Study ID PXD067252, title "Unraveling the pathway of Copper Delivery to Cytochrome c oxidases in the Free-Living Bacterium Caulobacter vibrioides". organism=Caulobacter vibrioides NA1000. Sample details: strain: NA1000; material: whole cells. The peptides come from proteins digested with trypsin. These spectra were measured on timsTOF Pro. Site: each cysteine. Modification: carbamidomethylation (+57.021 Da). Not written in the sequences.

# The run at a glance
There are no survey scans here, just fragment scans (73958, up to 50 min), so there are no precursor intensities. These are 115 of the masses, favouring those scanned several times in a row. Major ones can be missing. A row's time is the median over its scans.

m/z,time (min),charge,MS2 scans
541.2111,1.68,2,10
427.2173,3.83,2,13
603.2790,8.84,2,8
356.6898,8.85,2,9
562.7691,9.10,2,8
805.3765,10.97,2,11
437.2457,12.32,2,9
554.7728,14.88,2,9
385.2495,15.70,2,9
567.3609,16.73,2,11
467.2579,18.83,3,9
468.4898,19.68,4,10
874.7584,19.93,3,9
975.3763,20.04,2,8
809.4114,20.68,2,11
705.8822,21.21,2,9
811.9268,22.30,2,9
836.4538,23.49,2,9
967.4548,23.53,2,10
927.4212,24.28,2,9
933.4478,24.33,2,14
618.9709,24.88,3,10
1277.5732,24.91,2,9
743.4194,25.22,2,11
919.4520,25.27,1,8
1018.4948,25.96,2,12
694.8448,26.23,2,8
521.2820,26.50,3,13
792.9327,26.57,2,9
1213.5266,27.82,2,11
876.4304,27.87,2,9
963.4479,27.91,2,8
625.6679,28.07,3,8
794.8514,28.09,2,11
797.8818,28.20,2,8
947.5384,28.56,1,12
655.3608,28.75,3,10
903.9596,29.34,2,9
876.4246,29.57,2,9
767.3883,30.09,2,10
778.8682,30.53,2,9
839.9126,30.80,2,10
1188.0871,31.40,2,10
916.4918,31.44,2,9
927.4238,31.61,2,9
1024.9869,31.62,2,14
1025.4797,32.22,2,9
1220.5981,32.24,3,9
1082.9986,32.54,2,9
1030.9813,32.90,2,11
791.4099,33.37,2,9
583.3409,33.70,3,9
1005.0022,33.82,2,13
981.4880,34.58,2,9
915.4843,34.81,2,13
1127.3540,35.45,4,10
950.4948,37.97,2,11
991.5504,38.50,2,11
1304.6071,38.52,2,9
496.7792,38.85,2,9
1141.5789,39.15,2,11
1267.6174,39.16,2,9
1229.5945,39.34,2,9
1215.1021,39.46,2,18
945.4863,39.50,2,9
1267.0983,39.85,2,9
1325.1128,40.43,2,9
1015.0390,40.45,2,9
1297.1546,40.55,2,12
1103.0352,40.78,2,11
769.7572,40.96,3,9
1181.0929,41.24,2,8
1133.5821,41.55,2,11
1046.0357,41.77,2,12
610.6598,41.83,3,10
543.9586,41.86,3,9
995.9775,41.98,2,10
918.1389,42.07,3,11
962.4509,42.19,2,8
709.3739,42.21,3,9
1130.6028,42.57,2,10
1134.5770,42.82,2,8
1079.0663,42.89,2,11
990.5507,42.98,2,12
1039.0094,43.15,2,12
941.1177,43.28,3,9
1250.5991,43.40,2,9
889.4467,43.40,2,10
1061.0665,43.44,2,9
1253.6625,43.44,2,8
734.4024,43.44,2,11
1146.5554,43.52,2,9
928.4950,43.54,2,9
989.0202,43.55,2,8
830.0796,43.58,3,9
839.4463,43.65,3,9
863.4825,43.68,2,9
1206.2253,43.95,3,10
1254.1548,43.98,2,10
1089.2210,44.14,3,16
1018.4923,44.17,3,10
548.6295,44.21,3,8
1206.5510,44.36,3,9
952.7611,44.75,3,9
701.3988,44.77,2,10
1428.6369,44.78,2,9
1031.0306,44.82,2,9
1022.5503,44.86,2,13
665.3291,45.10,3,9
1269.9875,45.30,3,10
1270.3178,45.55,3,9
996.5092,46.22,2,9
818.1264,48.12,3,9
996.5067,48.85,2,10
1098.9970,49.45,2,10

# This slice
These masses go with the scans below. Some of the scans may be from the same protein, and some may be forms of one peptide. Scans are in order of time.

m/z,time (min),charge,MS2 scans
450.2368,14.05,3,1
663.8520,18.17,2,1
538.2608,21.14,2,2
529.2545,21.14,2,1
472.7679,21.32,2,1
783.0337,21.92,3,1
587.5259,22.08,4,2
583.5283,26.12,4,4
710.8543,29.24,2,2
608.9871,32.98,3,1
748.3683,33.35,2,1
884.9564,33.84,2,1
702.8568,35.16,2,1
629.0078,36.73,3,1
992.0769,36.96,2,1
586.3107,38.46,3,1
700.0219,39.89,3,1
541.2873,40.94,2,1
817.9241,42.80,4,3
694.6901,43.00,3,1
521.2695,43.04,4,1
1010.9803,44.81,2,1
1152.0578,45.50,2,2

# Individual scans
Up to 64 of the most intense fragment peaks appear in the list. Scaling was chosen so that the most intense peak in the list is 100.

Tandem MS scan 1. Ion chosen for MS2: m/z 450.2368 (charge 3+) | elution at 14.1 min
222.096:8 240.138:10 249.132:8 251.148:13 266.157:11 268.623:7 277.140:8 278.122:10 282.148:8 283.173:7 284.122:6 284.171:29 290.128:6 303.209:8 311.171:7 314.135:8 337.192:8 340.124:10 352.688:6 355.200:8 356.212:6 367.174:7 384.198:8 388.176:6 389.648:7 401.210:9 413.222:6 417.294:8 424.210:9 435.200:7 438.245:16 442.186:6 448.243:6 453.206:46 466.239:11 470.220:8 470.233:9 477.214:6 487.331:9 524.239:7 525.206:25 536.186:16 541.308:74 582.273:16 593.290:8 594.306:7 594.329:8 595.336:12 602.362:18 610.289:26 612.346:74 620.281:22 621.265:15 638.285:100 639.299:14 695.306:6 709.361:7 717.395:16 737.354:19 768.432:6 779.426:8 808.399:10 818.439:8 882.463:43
Potential peptides:
1) LHSDQGVAVSAHK (98%)
Assigned peaks:
- b2, 251.148
- y2, 284.171
- int(HSD), 340.124
- y7++, 356.212
- b4-H2O, 435.200
- b4, 453.206
- y5, 541.308
- b12-NH3++, 593.290
- y6-H2O, 594.329
- a6, 610.289
- y6, 612.346
- b6-H2O, 620.281
- b6-NH3, 621.265
- b6, 638.285
- a7, 709.361
- b7, 737.354
- y8, 768.432
- b8, 808.399

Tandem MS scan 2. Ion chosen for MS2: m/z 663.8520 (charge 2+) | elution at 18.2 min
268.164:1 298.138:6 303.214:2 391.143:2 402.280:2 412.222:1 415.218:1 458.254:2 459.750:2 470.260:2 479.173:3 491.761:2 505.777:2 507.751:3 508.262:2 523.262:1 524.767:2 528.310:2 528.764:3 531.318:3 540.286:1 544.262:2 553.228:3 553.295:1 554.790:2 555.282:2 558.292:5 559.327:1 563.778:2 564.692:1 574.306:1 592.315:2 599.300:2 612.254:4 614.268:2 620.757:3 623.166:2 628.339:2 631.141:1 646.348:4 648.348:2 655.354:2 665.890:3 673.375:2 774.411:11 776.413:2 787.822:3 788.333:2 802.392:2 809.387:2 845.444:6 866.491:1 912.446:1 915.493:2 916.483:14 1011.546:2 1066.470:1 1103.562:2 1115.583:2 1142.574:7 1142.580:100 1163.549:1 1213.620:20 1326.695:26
Potential peptides:
1) LAPEAAQDEVRK (99%)
Assigned peaks:
- int(APE), 298.138
- y2, 303.214
- y3, 402.280
- y9++, 523.262
- y4, 531.318
- b6, 553.295
- y5-H2O, 628.339
- y5, 646.348
- y6, 774.411
- y7, 845.444
- y8, 916.483
- y10, 1142.580
- b11-NH3, 1163.549
- y11, 1213.620
- precursor, 1326.695

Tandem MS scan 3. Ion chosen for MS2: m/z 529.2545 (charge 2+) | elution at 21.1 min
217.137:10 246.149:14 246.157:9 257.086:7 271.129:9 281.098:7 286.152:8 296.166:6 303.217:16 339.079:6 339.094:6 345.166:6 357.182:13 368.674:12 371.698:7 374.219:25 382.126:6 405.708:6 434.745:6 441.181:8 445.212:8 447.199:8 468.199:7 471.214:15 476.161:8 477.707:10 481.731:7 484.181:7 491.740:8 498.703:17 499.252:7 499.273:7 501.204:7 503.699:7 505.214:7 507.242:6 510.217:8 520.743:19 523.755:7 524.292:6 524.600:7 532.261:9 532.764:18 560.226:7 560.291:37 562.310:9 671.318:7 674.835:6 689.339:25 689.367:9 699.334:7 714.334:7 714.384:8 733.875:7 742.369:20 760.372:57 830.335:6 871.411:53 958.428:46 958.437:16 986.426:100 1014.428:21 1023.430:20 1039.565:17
Potential peptides:
1) VSE[-18.0106]AEWQAR (70%)
2) VS[-18.0106]EAEWQAR (20%)
Same sequence; the site is what is uncertain.
Assigned peaks under the best match:
- y2, 246.157
- y5++, 345.166
- y3-NH3, 357.182
- y3, 374.219
- y8-NH3++, 471.214
- precursor-NH3++, 520.743
- y4, 560.291
- y5-H2O, 671.318
- y5, 689.339
- y6-H2O, 742.369
- y6, 760.372
- y7, 871.411
- y8, 958.437

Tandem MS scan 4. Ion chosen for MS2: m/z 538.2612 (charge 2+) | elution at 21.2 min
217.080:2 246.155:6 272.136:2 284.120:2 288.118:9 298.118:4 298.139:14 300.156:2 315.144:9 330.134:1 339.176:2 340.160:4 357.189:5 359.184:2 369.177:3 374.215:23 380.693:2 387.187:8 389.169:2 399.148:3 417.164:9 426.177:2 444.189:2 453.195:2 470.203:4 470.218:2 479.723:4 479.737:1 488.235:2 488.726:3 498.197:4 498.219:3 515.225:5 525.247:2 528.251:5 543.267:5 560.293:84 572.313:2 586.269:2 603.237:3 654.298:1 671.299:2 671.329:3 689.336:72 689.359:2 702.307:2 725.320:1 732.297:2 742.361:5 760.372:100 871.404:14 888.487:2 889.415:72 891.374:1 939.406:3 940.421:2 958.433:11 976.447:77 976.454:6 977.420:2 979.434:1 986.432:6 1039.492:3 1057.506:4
Potential peptides:
1) VSEAEWQAR (99%)
Assigned peaks:
- int(SE), 217.080
- y2, 246.155
- y4-NH3++, 272.136
- int(SEA), 288.118
- b3-H2O, 298.139
- int(WQ), 315.144
- y3-NH3, 357.189
- b4-H2O, 369.177
- y3, 374.215
- y6++, 380.693
- b4, 387.187
- int(SEAE), 417.164
- int(EWQ-H2O), 426.177
- int(EWQ), 444.189
- y8-H2O++, 479.723
- y8++, 488.726
- b5-H2O, 498.219
- int(AEWQ), 515.225
- y4-NH3, 543.267
- y4, 560.293
- y5-H2O, 671.329
- y5, 689.336
- b6, 702.307
- y6-H2O, 742.361
- y6, 760.372
- y7-H2O, 871.404
- y7, 889.415
- y8-H2O, 958.433
- y8, 976.447

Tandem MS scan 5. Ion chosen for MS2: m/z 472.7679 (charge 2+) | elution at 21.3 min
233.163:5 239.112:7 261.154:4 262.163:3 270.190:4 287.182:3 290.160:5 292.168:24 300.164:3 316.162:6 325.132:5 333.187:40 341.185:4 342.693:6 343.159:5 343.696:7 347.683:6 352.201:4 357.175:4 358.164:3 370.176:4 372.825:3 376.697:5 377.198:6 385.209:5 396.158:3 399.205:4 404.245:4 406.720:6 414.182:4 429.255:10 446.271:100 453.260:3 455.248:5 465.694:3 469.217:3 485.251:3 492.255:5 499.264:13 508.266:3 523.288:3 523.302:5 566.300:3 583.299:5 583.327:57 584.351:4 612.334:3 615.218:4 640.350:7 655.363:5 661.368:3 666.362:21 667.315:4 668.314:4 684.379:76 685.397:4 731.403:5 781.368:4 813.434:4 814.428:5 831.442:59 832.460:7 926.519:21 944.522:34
Potential peptides:
1) IFTHISAR (99%)
Assigned peaks:
- a2, 233.163
- int(TH), 239.112
- y5++, 292.168
- y3-NH3, 316.162
- y3, 333.187
- b6-H2O++, 341.185
- y6++, 342.693
- y4, 446.271
- b4, 499.264
- y5-NH3, 566.300
- y5, 583.327
- y6-H2O, 666.362
- y6, 684.379
- y7-H2O, 813.434
- y7-NH3, 814.428
- y7, 831.442
- precursor, 944.522

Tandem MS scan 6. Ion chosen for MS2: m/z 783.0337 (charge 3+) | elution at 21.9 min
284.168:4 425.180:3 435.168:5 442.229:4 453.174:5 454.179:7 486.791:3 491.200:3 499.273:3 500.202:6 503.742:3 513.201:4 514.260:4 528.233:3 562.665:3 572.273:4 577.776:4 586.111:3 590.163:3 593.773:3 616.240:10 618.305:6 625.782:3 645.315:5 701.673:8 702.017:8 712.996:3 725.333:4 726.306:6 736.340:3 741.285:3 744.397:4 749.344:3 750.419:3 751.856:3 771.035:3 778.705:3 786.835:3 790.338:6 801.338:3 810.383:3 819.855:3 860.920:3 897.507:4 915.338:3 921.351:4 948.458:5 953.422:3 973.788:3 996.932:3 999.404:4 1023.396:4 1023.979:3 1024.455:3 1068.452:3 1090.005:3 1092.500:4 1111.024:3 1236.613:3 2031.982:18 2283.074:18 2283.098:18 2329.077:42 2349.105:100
Potential peptides:
1) EDAHYVM[+15.9949]HLHSDQGVAVSAHK (99%)
Assigned peaks:
- y2, 284.168
- a4, 425.180
- b4-H2O, 435.168
- b4, 453.174
- b8-H2O++, 491.200
- b8++, 500.202
- b5, 616.240
- y12++, 618.305
- y19+++, 701.673
- b12++, 726.306
- y8-H2O, 750.419
- b13++, 790.338
- b17++, 953.422
- b18++, 996.932
- b8, 999.404
- b20-NH3++, 1092.500
- y18, 2031.982

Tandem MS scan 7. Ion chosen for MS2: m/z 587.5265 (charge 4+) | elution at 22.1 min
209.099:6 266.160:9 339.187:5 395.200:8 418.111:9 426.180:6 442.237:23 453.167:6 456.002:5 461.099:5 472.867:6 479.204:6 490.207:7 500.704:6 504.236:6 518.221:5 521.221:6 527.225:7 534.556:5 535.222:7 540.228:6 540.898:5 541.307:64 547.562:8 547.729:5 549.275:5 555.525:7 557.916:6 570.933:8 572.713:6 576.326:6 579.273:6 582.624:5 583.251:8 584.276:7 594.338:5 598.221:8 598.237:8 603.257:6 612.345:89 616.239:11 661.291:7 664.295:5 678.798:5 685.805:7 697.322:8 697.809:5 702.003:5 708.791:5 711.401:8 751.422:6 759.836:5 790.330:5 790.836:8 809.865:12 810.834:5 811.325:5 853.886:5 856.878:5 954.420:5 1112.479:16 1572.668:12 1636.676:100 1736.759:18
Same neutral mass as scan 6, in a different charge state and at about the same time. Shared peaks include that scan's b4, b5 and b13++.
Potential peptides:
1) EDAHYVM[+15.9949]HLHSDQGVAVSAHK (90%)
Assigned peaks:
- y2-H2O, 266.160
- int(VSAH), 395.200
- y4, 442.237
- b4, 453.167
- b13+++, 527.225
- y5, 541.307
- b9-H2O++, 547.729
- y6-H2O, 594.338
- b5-H2O, 598.221
- y6, 612.345
- b5, 616.239
- y7, 711.401
- b13++, 790.330
- b13++ iso1, 790.836
- b9, 1112.479
- b14-CH4SO, 1572.668
- b14, 1636.676

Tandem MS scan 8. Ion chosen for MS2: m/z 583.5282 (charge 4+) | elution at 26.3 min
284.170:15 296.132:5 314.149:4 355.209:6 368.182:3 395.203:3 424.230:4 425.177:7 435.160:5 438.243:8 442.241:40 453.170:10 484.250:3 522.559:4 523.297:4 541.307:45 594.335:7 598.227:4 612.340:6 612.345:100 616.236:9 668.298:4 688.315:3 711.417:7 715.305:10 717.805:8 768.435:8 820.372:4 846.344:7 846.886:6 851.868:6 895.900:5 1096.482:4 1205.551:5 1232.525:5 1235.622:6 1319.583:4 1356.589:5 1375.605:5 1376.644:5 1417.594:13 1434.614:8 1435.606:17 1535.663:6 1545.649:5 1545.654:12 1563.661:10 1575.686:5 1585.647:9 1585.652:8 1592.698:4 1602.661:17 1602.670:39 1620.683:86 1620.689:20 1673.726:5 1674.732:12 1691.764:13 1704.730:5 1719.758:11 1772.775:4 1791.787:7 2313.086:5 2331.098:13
Relative to scan 7, the neutral mass is about 15.99 Da lighter. Recurring here: that scan's b4, b5, y4, y5, y6 and y7. Shifted by that mass: scan 7's b9 to 1096.482, b14 to 1620.683.
Potential peptides:
1) EDAHYVMHLHSDQGVAVSAHK (99%)
Assigned peaks:
- y2, 284.170
- y3, 355.209
- int(VSAH), 395.203
- y4-H2O, 424.230
- a4, 425.177
- b4-H2O, 435.160
- y4, 442.241
- b4, 453.170
- y5-H2O, 523.297
- y5, 541.307
- y6-H2O, 594.335
- b5-H2O, 598.227
- y6, 612.345
- b5, 616.236
- y7, 711.417
- b6, 715.305
- y8, 768.435
- b7, 846.344
- b15-NH3++, 851.868
- b16++, 895.900
- b9, 1096.482
- y12, 1235.622
- b12-H2O, 1417.594
- b12, 1435.606
- a13, 1535.663
- b13-H2O, 1545.654
- b13, 1563.661
- a14, 1592.698
- b14-H2O, 1602.670
- b14, 1620.683
- a15, 1691.764
- b15, 1719.758
- b16-H2O, 1772.775
- precursor, 2331.098

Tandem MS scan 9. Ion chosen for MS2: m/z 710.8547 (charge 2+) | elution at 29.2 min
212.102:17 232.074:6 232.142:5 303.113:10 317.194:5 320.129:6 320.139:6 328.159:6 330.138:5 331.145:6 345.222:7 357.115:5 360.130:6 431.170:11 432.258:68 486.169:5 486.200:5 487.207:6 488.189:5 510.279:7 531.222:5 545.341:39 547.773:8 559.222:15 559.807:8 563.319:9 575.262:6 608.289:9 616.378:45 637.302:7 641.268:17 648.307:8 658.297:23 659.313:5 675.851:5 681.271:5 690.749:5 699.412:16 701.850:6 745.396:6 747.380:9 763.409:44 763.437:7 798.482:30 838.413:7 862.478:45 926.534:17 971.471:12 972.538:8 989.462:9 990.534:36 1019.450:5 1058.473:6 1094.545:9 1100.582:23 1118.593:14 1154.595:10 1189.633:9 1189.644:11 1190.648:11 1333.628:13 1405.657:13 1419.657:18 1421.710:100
Potential peptides:
1) ACAQQVM[+15.9949]ALSIGR (99%)
Assigned peaks:
- b2, 232.074
- y2, 232.142
- b3, 303.113
- int(AQQ), 328.159
- y3, 345.222
- int(CAQ), 360.130
- b4, 431.170
- y4, 432.258
- int(CAQQ), 488.189
- y5, 545.341
- b5, 559.222
- y10++, 559.807
- y6, 616.378
- b6-NH3, 641.268
- b6, 658.297
- y7-CH4SO, 699.412
- precursor-H2O++, 701.850
- y7-H2O, 745.396
- y7, 763.409
- y8-CH4SO, 798.482
- y8, 862.478
- y9-CH4SO, 926.534
- y9-H2O, 972.538
- b9, 989.462
- y9, 990.534
- b10-H2O, 1058.473
- y10-H2O, 1100.582
- y10, 1118.593
- y11, 1189.633

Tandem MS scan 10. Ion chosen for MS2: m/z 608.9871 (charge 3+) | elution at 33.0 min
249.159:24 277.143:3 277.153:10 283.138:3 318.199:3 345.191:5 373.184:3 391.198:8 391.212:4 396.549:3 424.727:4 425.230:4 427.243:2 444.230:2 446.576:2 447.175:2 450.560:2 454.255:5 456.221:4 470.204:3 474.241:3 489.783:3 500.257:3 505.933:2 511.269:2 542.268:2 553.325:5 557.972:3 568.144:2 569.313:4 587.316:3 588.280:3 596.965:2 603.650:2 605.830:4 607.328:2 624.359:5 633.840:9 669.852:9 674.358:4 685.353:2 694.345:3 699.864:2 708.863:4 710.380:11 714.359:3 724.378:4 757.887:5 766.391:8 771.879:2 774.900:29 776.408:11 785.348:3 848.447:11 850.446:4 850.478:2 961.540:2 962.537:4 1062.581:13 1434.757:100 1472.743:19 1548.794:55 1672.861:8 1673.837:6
Potential peptides:
1) YINPAGFTIHSAVHAAR (99%)
Assigned peaks:
- a2, 249.159
- b2, 277.153
- int(NPA), 283.138
- b3-H2O, 373.184
- b3, 391.198
- y8++, 424.727
- y8++ iso1, 425.230
- y4, 454.255
- b5-NH3, 542.268
- y5, 553.325
- int(PAGFTI), 587.316
- y6-NH3, 607.328
- y6, 624.359
- y12++, 633.840
- y15-NH3++, 766.391
- y15++, 774.900
- y8, 848.447
- y9, 961.540
- y10, 1062.581
- y14, 1434.757
- y15, 1548.794

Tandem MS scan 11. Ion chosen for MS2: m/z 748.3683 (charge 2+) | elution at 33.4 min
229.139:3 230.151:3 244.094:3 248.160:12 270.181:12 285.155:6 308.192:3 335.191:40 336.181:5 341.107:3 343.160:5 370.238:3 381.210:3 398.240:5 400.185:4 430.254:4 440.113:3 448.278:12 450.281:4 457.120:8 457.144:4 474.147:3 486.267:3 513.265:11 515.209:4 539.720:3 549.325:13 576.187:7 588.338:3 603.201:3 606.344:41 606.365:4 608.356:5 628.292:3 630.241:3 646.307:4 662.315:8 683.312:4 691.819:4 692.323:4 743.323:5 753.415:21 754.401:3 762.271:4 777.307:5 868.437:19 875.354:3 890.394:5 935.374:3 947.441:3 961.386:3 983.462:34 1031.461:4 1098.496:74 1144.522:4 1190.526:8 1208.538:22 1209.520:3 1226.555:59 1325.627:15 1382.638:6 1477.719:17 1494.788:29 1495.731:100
Potential peptides:
1) LGVQDDDFGTISTK (99%)
Assigned peaks:
- y2-H2O, 230.151
- int(QD), 244.094
- y2, 248.160
- b3, 270.181
- int(GVQ), 285.155
- y3, 335.191
- int(VQD), 343.160
- b4-NH3, 381.210
- b4, 398.240
- int(GVQD), 400.185
- y4, 448.278
- int(QDDD), 474.147
- b5, 513.265
- y5, 549.325
- y6-H2O, 588.338
- y6, 606.344
- b6, 628.292
- y13-NH3++, 683.312
- y13++, 691.819
- y13++ iso1, 692.323
- b7, 743.323
- y7, 753.415
- y8, 868.437
- b8, 890.394
- y9, 983.462
- y10, 1098.496
- b11-NH3, 1144.522
- y11-H2O, 1208.538
- y11-NH3, 1209.520
- y11, 1226.555
- y12, 1325.627
- y13, 1382.638
- precursor, 1495.731

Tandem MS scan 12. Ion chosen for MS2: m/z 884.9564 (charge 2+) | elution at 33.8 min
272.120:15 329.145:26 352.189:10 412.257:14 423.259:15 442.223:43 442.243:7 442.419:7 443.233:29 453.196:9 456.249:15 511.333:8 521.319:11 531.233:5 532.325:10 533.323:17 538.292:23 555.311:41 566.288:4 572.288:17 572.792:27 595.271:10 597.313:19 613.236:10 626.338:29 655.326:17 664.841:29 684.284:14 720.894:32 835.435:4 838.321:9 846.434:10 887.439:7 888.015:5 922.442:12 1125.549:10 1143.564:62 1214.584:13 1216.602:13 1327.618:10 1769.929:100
Potential peptides:
1) DNVLLAPEAAQ[+0.9840]DEVRK (65%)
Assigned peaks:
- b3, 329.145
- b4, 442.223
- b5-NH3, 538.292
- b5, 555.311
- y10++, 572.288
- y13++, 720.894
- b8-NH3, 835.435
- y7, 846.434
- y10-H2O, 1125.549
- y10, 1143.564
- y11, 1214.584

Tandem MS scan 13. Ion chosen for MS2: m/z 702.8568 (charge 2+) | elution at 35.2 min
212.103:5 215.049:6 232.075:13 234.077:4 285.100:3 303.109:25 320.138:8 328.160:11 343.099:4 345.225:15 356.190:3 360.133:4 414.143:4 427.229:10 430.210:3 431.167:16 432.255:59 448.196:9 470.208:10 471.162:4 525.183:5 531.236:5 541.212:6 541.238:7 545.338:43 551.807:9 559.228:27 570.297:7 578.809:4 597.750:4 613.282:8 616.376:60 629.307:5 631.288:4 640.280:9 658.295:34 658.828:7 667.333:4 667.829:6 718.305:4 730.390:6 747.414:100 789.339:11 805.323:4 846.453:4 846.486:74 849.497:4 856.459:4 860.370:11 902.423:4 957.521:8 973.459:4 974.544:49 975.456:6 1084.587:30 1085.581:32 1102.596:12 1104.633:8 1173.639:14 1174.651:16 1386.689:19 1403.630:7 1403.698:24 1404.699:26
Compared with scan 9, this peptide measures about 16.00 Da lighter. The peaks in common include scan 9's b3, b4, b5, b6, y3, y4, y5 and y6. Shifted by that mass: that scan's b9 to 973.459, y7 to 747.414, y8 to 846.486, y9 to 974.544, y10 to 1102.596.
Potential peptides:
1) ACAQQVMALSIGR (99%)
Assigned peaks:
- b2, 232.075
- b3-H2O, 285.100
- b3, 303.109
- int(AQQ), 328.160
- y3, 345.225
- int(QQV), 356.190
- int(CAQ), 360.133
- b4-NH3, 414.143
- int(AQQV), 427.229
- int(QVMA), 430.210
- b4, 431.167
- y4, 432.255
- a5, 531.236
- b5-H2O, 541.212
- y5, 545.338
- y10++, 551.807
- b5, 559.228
- y11-NH3++, 578.809
- y6, 616.376
- b6-H2O, 640.280
- b6, 658.295
- y12-NH3++, 658.828
- y12++, 667.333
- y12++ iso1, 667.829
- y7-NH3, 730.390
- y7, 747.414
- b7, 789.339
- y8, 846.486
- b8, 860.370
- y9-NH3, 957.521
- b9, 973.459
- y9, 974.544
- y10-H2O, 1084.587
- y10-NH3, 1085.581
- y10, 1102.596
- y11, 1173.639
- y11 iso1, 1174.651
- precursor, 1404.699

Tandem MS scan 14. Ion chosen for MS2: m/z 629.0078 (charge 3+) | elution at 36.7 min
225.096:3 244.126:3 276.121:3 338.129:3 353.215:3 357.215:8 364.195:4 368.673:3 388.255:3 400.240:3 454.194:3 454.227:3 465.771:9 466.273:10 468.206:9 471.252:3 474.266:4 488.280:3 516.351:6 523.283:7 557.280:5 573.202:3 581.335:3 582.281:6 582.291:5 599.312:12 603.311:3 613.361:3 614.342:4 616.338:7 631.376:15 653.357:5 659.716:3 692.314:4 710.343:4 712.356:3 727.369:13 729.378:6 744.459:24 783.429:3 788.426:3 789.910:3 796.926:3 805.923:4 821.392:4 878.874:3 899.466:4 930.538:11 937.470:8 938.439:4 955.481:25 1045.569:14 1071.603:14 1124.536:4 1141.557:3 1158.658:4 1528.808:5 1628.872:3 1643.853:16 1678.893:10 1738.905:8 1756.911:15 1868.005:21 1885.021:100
Potential peptides:
1) KLDNQQLDWLDKLQK (99%)
Assigned peaks:
- int(DK), 244.126
- b3, 357.215
- b6++, 364.195
- y3, 388.255
- b4-NH3, 454.227
- y7++, 465.771
- y7++ iso1, 466.273
- b4, 471.252
- y4, 516.351
- y8++, 523.283
- b5-NH3, 582.291
- b5, 599.312
- y5-H2O, 613.361
- y5-NH3, 614.342
- y5, 631.376
- b6-NH3, 710.343
- b6, 727.369
- y6, 744.459
- b13-H2O++, 796.926
- b13++, 805.923
- y7, 930.538
- b8-H2O, 937.470
- b8, 955.481
- y8, 1045.569
- b9-NH3, 1124.536
- b9, 1141.557
- y9, 1158.658
- y12, 1528.808
- y13, 1643.853
- b14, 1738.905
- y14, 1756.911
- precursor, 1885.021

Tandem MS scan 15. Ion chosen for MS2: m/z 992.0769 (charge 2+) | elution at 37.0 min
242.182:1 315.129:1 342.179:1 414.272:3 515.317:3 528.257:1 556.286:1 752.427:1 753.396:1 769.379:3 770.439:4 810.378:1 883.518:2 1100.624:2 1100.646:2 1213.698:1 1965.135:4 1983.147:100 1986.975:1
Potential peptides:
1) LKADQTLIGQTVTVTGPLK (90%)
Assigned peaks:
- b2, 242.182
- y4, 414.272
- y5, 515.317
- b7-H2O, 752.427
- b7-NH3, 753.396
- b7, 770.439
- b8, 883.518
- y11, 1100.624
- y12, 1213.698
- precursor, 1983.147

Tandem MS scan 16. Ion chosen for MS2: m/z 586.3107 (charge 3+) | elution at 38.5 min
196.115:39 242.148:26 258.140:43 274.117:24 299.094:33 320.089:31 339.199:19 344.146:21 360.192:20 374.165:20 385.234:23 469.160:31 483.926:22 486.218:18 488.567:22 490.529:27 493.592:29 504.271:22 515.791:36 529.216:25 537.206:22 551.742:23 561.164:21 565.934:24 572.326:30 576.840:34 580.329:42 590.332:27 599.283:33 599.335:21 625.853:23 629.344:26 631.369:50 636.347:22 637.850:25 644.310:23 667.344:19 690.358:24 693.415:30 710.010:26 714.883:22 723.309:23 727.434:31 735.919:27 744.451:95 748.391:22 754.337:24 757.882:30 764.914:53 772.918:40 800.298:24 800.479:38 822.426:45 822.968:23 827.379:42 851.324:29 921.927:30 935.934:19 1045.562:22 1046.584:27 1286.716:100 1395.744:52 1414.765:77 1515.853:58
Compared with scan 14, this peptide measures about 128.09 Da lighter. Shared peaks include scan 14's y5, y6 and y8. Moved by the same mass: scan 14's b6 to 599.283 (b5 here), b8 to 827.379 (b7 here).
Potential peptides:
1) LDNQQLDWLDKLQK (99%)
Assigned peaks:
- y2-NH3, 258.140
- b5, 599.283
- y5, 631.369
- y6-NH3, 727.434
- y6, 744.451
- y12++, 764.914
- y13++, 822.426
- b7, 827.379
- y8, 1045.562
- y10, 1286.716
- y11, 1414.765

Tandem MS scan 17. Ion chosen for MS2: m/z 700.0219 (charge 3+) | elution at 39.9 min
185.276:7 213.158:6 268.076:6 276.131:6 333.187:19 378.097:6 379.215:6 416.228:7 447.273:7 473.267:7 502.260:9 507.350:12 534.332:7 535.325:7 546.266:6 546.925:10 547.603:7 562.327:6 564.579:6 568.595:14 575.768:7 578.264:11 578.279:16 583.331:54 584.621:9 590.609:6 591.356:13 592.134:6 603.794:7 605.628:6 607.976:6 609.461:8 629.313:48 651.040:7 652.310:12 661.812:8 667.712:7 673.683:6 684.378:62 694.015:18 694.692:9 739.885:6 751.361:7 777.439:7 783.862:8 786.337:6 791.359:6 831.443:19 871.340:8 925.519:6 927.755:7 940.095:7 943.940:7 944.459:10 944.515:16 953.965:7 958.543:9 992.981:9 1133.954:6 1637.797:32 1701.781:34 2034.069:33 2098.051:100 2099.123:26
Against scan 5, this peptide measures about 1153.52 Da heavier. Shared peaks include that scan's y3, y5, y6 and y7.
Potential peptides:
1) LVALHGWDDM[+15.9949]IFTHISAR (99%)
Assigned peaks:
- b2, 213.158
- y3, 333.187
- int(DDM[+15.9949]), 378.097
- y7++, 416.228
- b5, 534.332
- y5, 583.331
- b6, 591.356
- y10++, 603.794
- y11-H2O++, 652.310
- y6, 684.378
- precursor-H2O+++, 694.015
- b7, 777.439
- y7, 831.443
- y8, 944.515
- y17++, 992.981
- y14, 1701.781
- precursor, 2098.051

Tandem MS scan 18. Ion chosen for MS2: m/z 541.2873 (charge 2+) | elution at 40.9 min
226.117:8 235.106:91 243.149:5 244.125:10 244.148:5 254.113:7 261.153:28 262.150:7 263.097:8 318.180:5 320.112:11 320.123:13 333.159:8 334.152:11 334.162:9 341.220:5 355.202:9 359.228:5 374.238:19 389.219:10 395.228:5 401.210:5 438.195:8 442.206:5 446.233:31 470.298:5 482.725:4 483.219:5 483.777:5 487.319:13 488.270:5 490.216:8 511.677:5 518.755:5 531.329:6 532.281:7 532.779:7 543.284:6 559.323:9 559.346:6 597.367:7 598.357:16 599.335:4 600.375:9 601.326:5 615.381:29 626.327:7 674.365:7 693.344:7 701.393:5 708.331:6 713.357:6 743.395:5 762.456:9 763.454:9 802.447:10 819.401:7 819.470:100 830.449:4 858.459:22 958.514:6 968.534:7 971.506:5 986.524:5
Potential peptides:
1) DFGFQLLNK (65%)
2) DFGFQILNK (30%)
Leucine and isoleucine cannot be told apart here.
Assigned peaks under the best match:
- a2, 235.106
- y2-NH3, 244.125
- y2, 261.153
- b3, 320.123
- int(LLN), 341.220
- y3, 374.238
- int(FQL), 389.219
- y4-NH3, 470.298
- y8++, 483.777
- y4, 487.319
- precursor-H2O++, 532.281
- precursor-NH3++, 532.779
- y5-NH3, 598.357
- y5, 615.381
- b6, 708.331
- y6, 762.456
- y7-NH3, 802.447
- y7, 819.470

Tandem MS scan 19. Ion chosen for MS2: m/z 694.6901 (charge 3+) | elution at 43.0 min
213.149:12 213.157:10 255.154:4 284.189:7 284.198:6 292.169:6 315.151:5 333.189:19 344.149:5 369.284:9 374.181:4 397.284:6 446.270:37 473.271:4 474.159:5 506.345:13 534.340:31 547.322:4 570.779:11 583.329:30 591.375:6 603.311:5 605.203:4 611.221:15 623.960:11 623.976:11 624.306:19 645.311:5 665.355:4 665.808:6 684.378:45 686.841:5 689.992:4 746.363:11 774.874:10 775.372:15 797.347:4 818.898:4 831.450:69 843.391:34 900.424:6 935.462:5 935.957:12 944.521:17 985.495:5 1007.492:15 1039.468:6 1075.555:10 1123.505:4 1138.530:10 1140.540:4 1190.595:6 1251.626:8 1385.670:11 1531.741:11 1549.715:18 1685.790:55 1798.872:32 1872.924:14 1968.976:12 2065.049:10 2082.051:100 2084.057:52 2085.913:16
Compared with scan 17, this peptide measures about 16.00 Da lighter. The peaks in common include that scan's b2, b5, y3, y5, y6, y7 and y8. Moved by the same mass: scan 17's y14 to 1685.790.
Potential peptides:
1) LVALHGWDDMIFTHISAR (99%)
Assigned peaks:
- b2, 213.157
- b3, 284.198
- y5++, 292.169
- y3, 333.189
- a4, 369.284
- b4, 397.284
- y4, 446.270
- int(GWDD), 474.159
- a5, 506.345
- b5, 534.340
- y5, 583.329
- y16+++, 623.976
- y16+++ iso1, 624.306
- y6, 684.378
- y12++, 746.363
- y13++, 774.874
- y13++ iso1, 775.372
- b14++, 818.898
- y7, 831.450
- y14++, 843.391
- y16++, 935.462
- y8, 944.521
- b9, 1007.492
- y9, 1075.555
- b10, 1138.530
- y10, 1190.595
- b11, 1251.626
- y14, 1685.790
- y15, 1798.872
- y17, 1968.976
- precursor, 2082.051

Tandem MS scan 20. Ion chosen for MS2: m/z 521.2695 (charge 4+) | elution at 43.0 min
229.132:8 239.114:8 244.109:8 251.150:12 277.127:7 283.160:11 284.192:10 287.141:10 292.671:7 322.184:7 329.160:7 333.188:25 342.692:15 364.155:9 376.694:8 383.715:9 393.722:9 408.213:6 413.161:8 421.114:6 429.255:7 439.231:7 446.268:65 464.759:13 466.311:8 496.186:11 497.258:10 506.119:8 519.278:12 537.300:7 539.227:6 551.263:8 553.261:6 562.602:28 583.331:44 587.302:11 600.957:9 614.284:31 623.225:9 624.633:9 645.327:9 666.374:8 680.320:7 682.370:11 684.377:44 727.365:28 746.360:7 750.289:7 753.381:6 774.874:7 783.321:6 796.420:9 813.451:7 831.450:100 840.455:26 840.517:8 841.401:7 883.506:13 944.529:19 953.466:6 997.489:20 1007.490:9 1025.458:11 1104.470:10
The same neutral mass as scan 19, at another charge and at about the same time. The peaks in common include that scan's y3, y4, y5, y6, y7, y8, y12++ and y13++.
Potential peptides:
1) LVALHGWDDMIFTHISAR (99%)
Assigned peaks:
- y2-NH3, 229.132
- int(TH), 239.114
- int(GW), 244.109
- int(LH), 251.150
- y5-H2O++, 283.160
- b3, 284.192
- y3, 333.188
- y6++, 342.692
- int(THIS), 439.231
- y4, 446.268
- y14+++, 562.602
- y5, 583.331
- y6-H2O, 666.374
- y6, 684.377
- y12++, 746.360
- y13++, 774.874
- y7-H2O, 813.451
- y7, 831.450
- y8, 944.529
- b9, 1007.490

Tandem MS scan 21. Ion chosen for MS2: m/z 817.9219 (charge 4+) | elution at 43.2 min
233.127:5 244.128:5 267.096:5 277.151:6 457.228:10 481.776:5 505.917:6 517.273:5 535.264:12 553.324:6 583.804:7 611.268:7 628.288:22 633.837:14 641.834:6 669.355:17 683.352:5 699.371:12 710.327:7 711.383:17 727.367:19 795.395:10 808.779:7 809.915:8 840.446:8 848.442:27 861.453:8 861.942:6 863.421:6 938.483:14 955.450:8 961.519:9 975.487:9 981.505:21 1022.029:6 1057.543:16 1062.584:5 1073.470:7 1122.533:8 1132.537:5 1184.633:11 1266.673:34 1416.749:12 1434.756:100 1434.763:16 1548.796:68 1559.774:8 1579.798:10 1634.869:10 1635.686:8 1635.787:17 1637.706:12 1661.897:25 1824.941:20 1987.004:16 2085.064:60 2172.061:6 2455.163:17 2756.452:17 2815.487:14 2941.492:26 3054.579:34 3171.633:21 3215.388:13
Compared with scan 10, the neutral mass is about 1443.72 Da heavier. Recurring here: scan 10's y5, y8, y9, y10, y12++, y14 and y15.
Potential peptides:
1) VDLEGNVIDKTPYYINPAGFTIHSAVHAAR (99%)
Assigned peaks:
- int(DK), 244.128
- b4, 457.228
- y5, 553.324
- b11-H2O++, 583.804
- b6-NH3, 611.268
- b6, 628.288
- y12++, 633.837
- y13++, 669.355
- a7, 699.371
- b7-NH3, 710.327
- y7, 711.383
- b7, 727.367
- b14-H2O++, 795.395
- b8, 840.446
- y8, 848.442
- y9, 961.519
- y10, 1062.584
- b11, 1184.633
- y12, 1266.673
- y14-H2O, 1416.749
- y14, 1434.763
- y15, 1548.796
- y16, 1661.897
- y17, 1824.941
- y19, 2085.064
- y27, 2941.492
- y28, 3054.579

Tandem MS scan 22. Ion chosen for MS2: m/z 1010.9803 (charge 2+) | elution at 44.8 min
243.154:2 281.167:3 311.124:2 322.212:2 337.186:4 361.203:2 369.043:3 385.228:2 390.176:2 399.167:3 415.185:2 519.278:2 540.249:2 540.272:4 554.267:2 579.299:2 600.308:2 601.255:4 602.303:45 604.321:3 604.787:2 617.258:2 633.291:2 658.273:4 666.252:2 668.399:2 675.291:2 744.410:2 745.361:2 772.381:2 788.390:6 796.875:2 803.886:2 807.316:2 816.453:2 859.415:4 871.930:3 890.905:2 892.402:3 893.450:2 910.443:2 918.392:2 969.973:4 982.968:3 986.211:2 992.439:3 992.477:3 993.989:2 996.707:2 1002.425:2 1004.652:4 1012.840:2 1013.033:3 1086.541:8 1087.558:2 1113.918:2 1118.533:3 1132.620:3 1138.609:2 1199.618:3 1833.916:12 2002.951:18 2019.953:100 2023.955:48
Potential peptides:
1) QIGMGMGM[+15.9949]IGGLAWPGCLR (85%)
Assigned peaks:
- y11++, 600.308
- b6-NH3, 601.255
- y5, 602.303
- b7-NH3, 658.273
- b7, 675.291
- y6, 788.390
- y7, 859.415
- b9-NH3, 918.392
- b10, 992.439
- y10, 1086.541
- y11, 1199.618

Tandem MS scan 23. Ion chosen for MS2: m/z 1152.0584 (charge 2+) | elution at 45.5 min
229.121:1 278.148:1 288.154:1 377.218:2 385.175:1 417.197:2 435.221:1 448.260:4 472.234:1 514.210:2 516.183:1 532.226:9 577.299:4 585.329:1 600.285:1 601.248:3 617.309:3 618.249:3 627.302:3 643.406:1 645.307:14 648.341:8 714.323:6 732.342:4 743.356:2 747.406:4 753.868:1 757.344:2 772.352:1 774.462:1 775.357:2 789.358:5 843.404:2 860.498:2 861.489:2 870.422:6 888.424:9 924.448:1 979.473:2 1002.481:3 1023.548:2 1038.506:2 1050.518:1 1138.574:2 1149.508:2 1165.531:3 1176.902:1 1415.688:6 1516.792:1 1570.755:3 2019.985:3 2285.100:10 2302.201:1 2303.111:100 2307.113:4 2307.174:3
Potential peptides:
1) IDTSDLSGVNYDYIVAEAVMK (99%)
Assigned peaks:
- b2, 229.121
- y2, 278.148
- y3, 377.218
- b4, 417.197
- y4, 448.260
- b5-H2O, 514.210
- b5, 532.226
- y5, 577.299
- a6, 617.309
- b6-H2O, 627.302
- b6, 645.307
- y6, 648.341
- b7-H2O, 714.323
- b7, 732.342
- y7, 747.406
- b8, 789.358
- y8, 860.498
- b9-H2O, 870.422
- b9, 888.424
- b10, 1002.481
- y9, 1023.548
- y10, 1138.574
- b11, 1165.531
- y12, 1415.688
- precursor, 2303.111

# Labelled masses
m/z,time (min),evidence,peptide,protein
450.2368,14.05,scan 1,LHSDQGVAVSAHK,CC_1201
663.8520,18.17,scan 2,LAPEAAQDEVRK,CC_1201
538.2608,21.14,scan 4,VSEAEWQAR,CC_1201
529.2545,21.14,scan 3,VSE[-18.0106]AEWQAR (site uncertain),CC_1201
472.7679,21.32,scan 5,IFTHISAR,CC_1201
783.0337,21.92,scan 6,EDAHYVM[+15.9949]HLHSDQGVAVSAHK,CC_1201
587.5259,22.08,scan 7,EDAHYVM[+15.9949]HLHSDQGVAVSAHK,CC_1201
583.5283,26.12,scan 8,EDAHYVMHLHSDQGVAVSAHK,CC_1201
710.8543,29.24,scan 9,ACAQQVM[+15.9949]ALSIGR,CC_1201
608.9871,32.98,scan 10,YINPAGFTIHSAVHAAR,CC_1201
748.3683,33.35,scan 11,LGVQDDDFGTISTK,pstA
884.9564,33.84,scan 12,DNVLLAPEAAQ[+0.9840]DEVRK (uncertain),"CC_1201, if the peptide is right"
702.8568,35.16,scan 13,ACAQQVMALSIGR,CC_1201
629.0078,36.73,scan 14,KLDNQQLDWLDKLQK,pstA
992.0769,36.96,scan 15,LKADQTLIGQTVTVTGPLK,pstA
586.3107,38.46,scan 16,LDNQQLDWLDKLQK,pstA
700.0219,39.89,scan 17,LVALHGWDDM[+15.9949]IFTHISAR,CC_1201
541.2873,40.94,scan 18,DFGFQLLNK (I or L uncertain),pstA
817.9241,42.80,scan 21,VDLEGNVIDKTPYYINPAGFTIHSAVHAAR,CC_1201
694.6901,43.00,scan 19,LVALHGWDDMIFTHISAR,CC_1201
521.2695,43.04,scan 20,LVALHGWDDMIFTHISAR,CC_1201
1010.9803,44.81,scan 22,QIGMGMGM[+15.9949]IGGLAWPGCLR,CC_1201
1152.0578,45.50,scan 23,IDTSDLSGVNYDYIVAEAVMK,pstA

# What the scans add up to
- Scans 1, 2, 3, 4, 5, 6, 7, 8, 9, 10, 13, 17, 19, 20, 21 and 22: 10 peptides of Putative aldolase class 2 protein CC_1201 (CC_1201, Q9A8Z4). These scans cover residues 15-23, 32-49, 77-127, 199-211 and 216-246 of its 257 residues. Scan 12 may belong here too.
- Scans 11, 14, 15, 16, 18 and 23: 6 peptides of Phosphate transport system permease protein PstA (pstA, A0A0H3C480). These scans cover residues 78-98, 100-113, 121-148 and 169-183 of its 431 residues.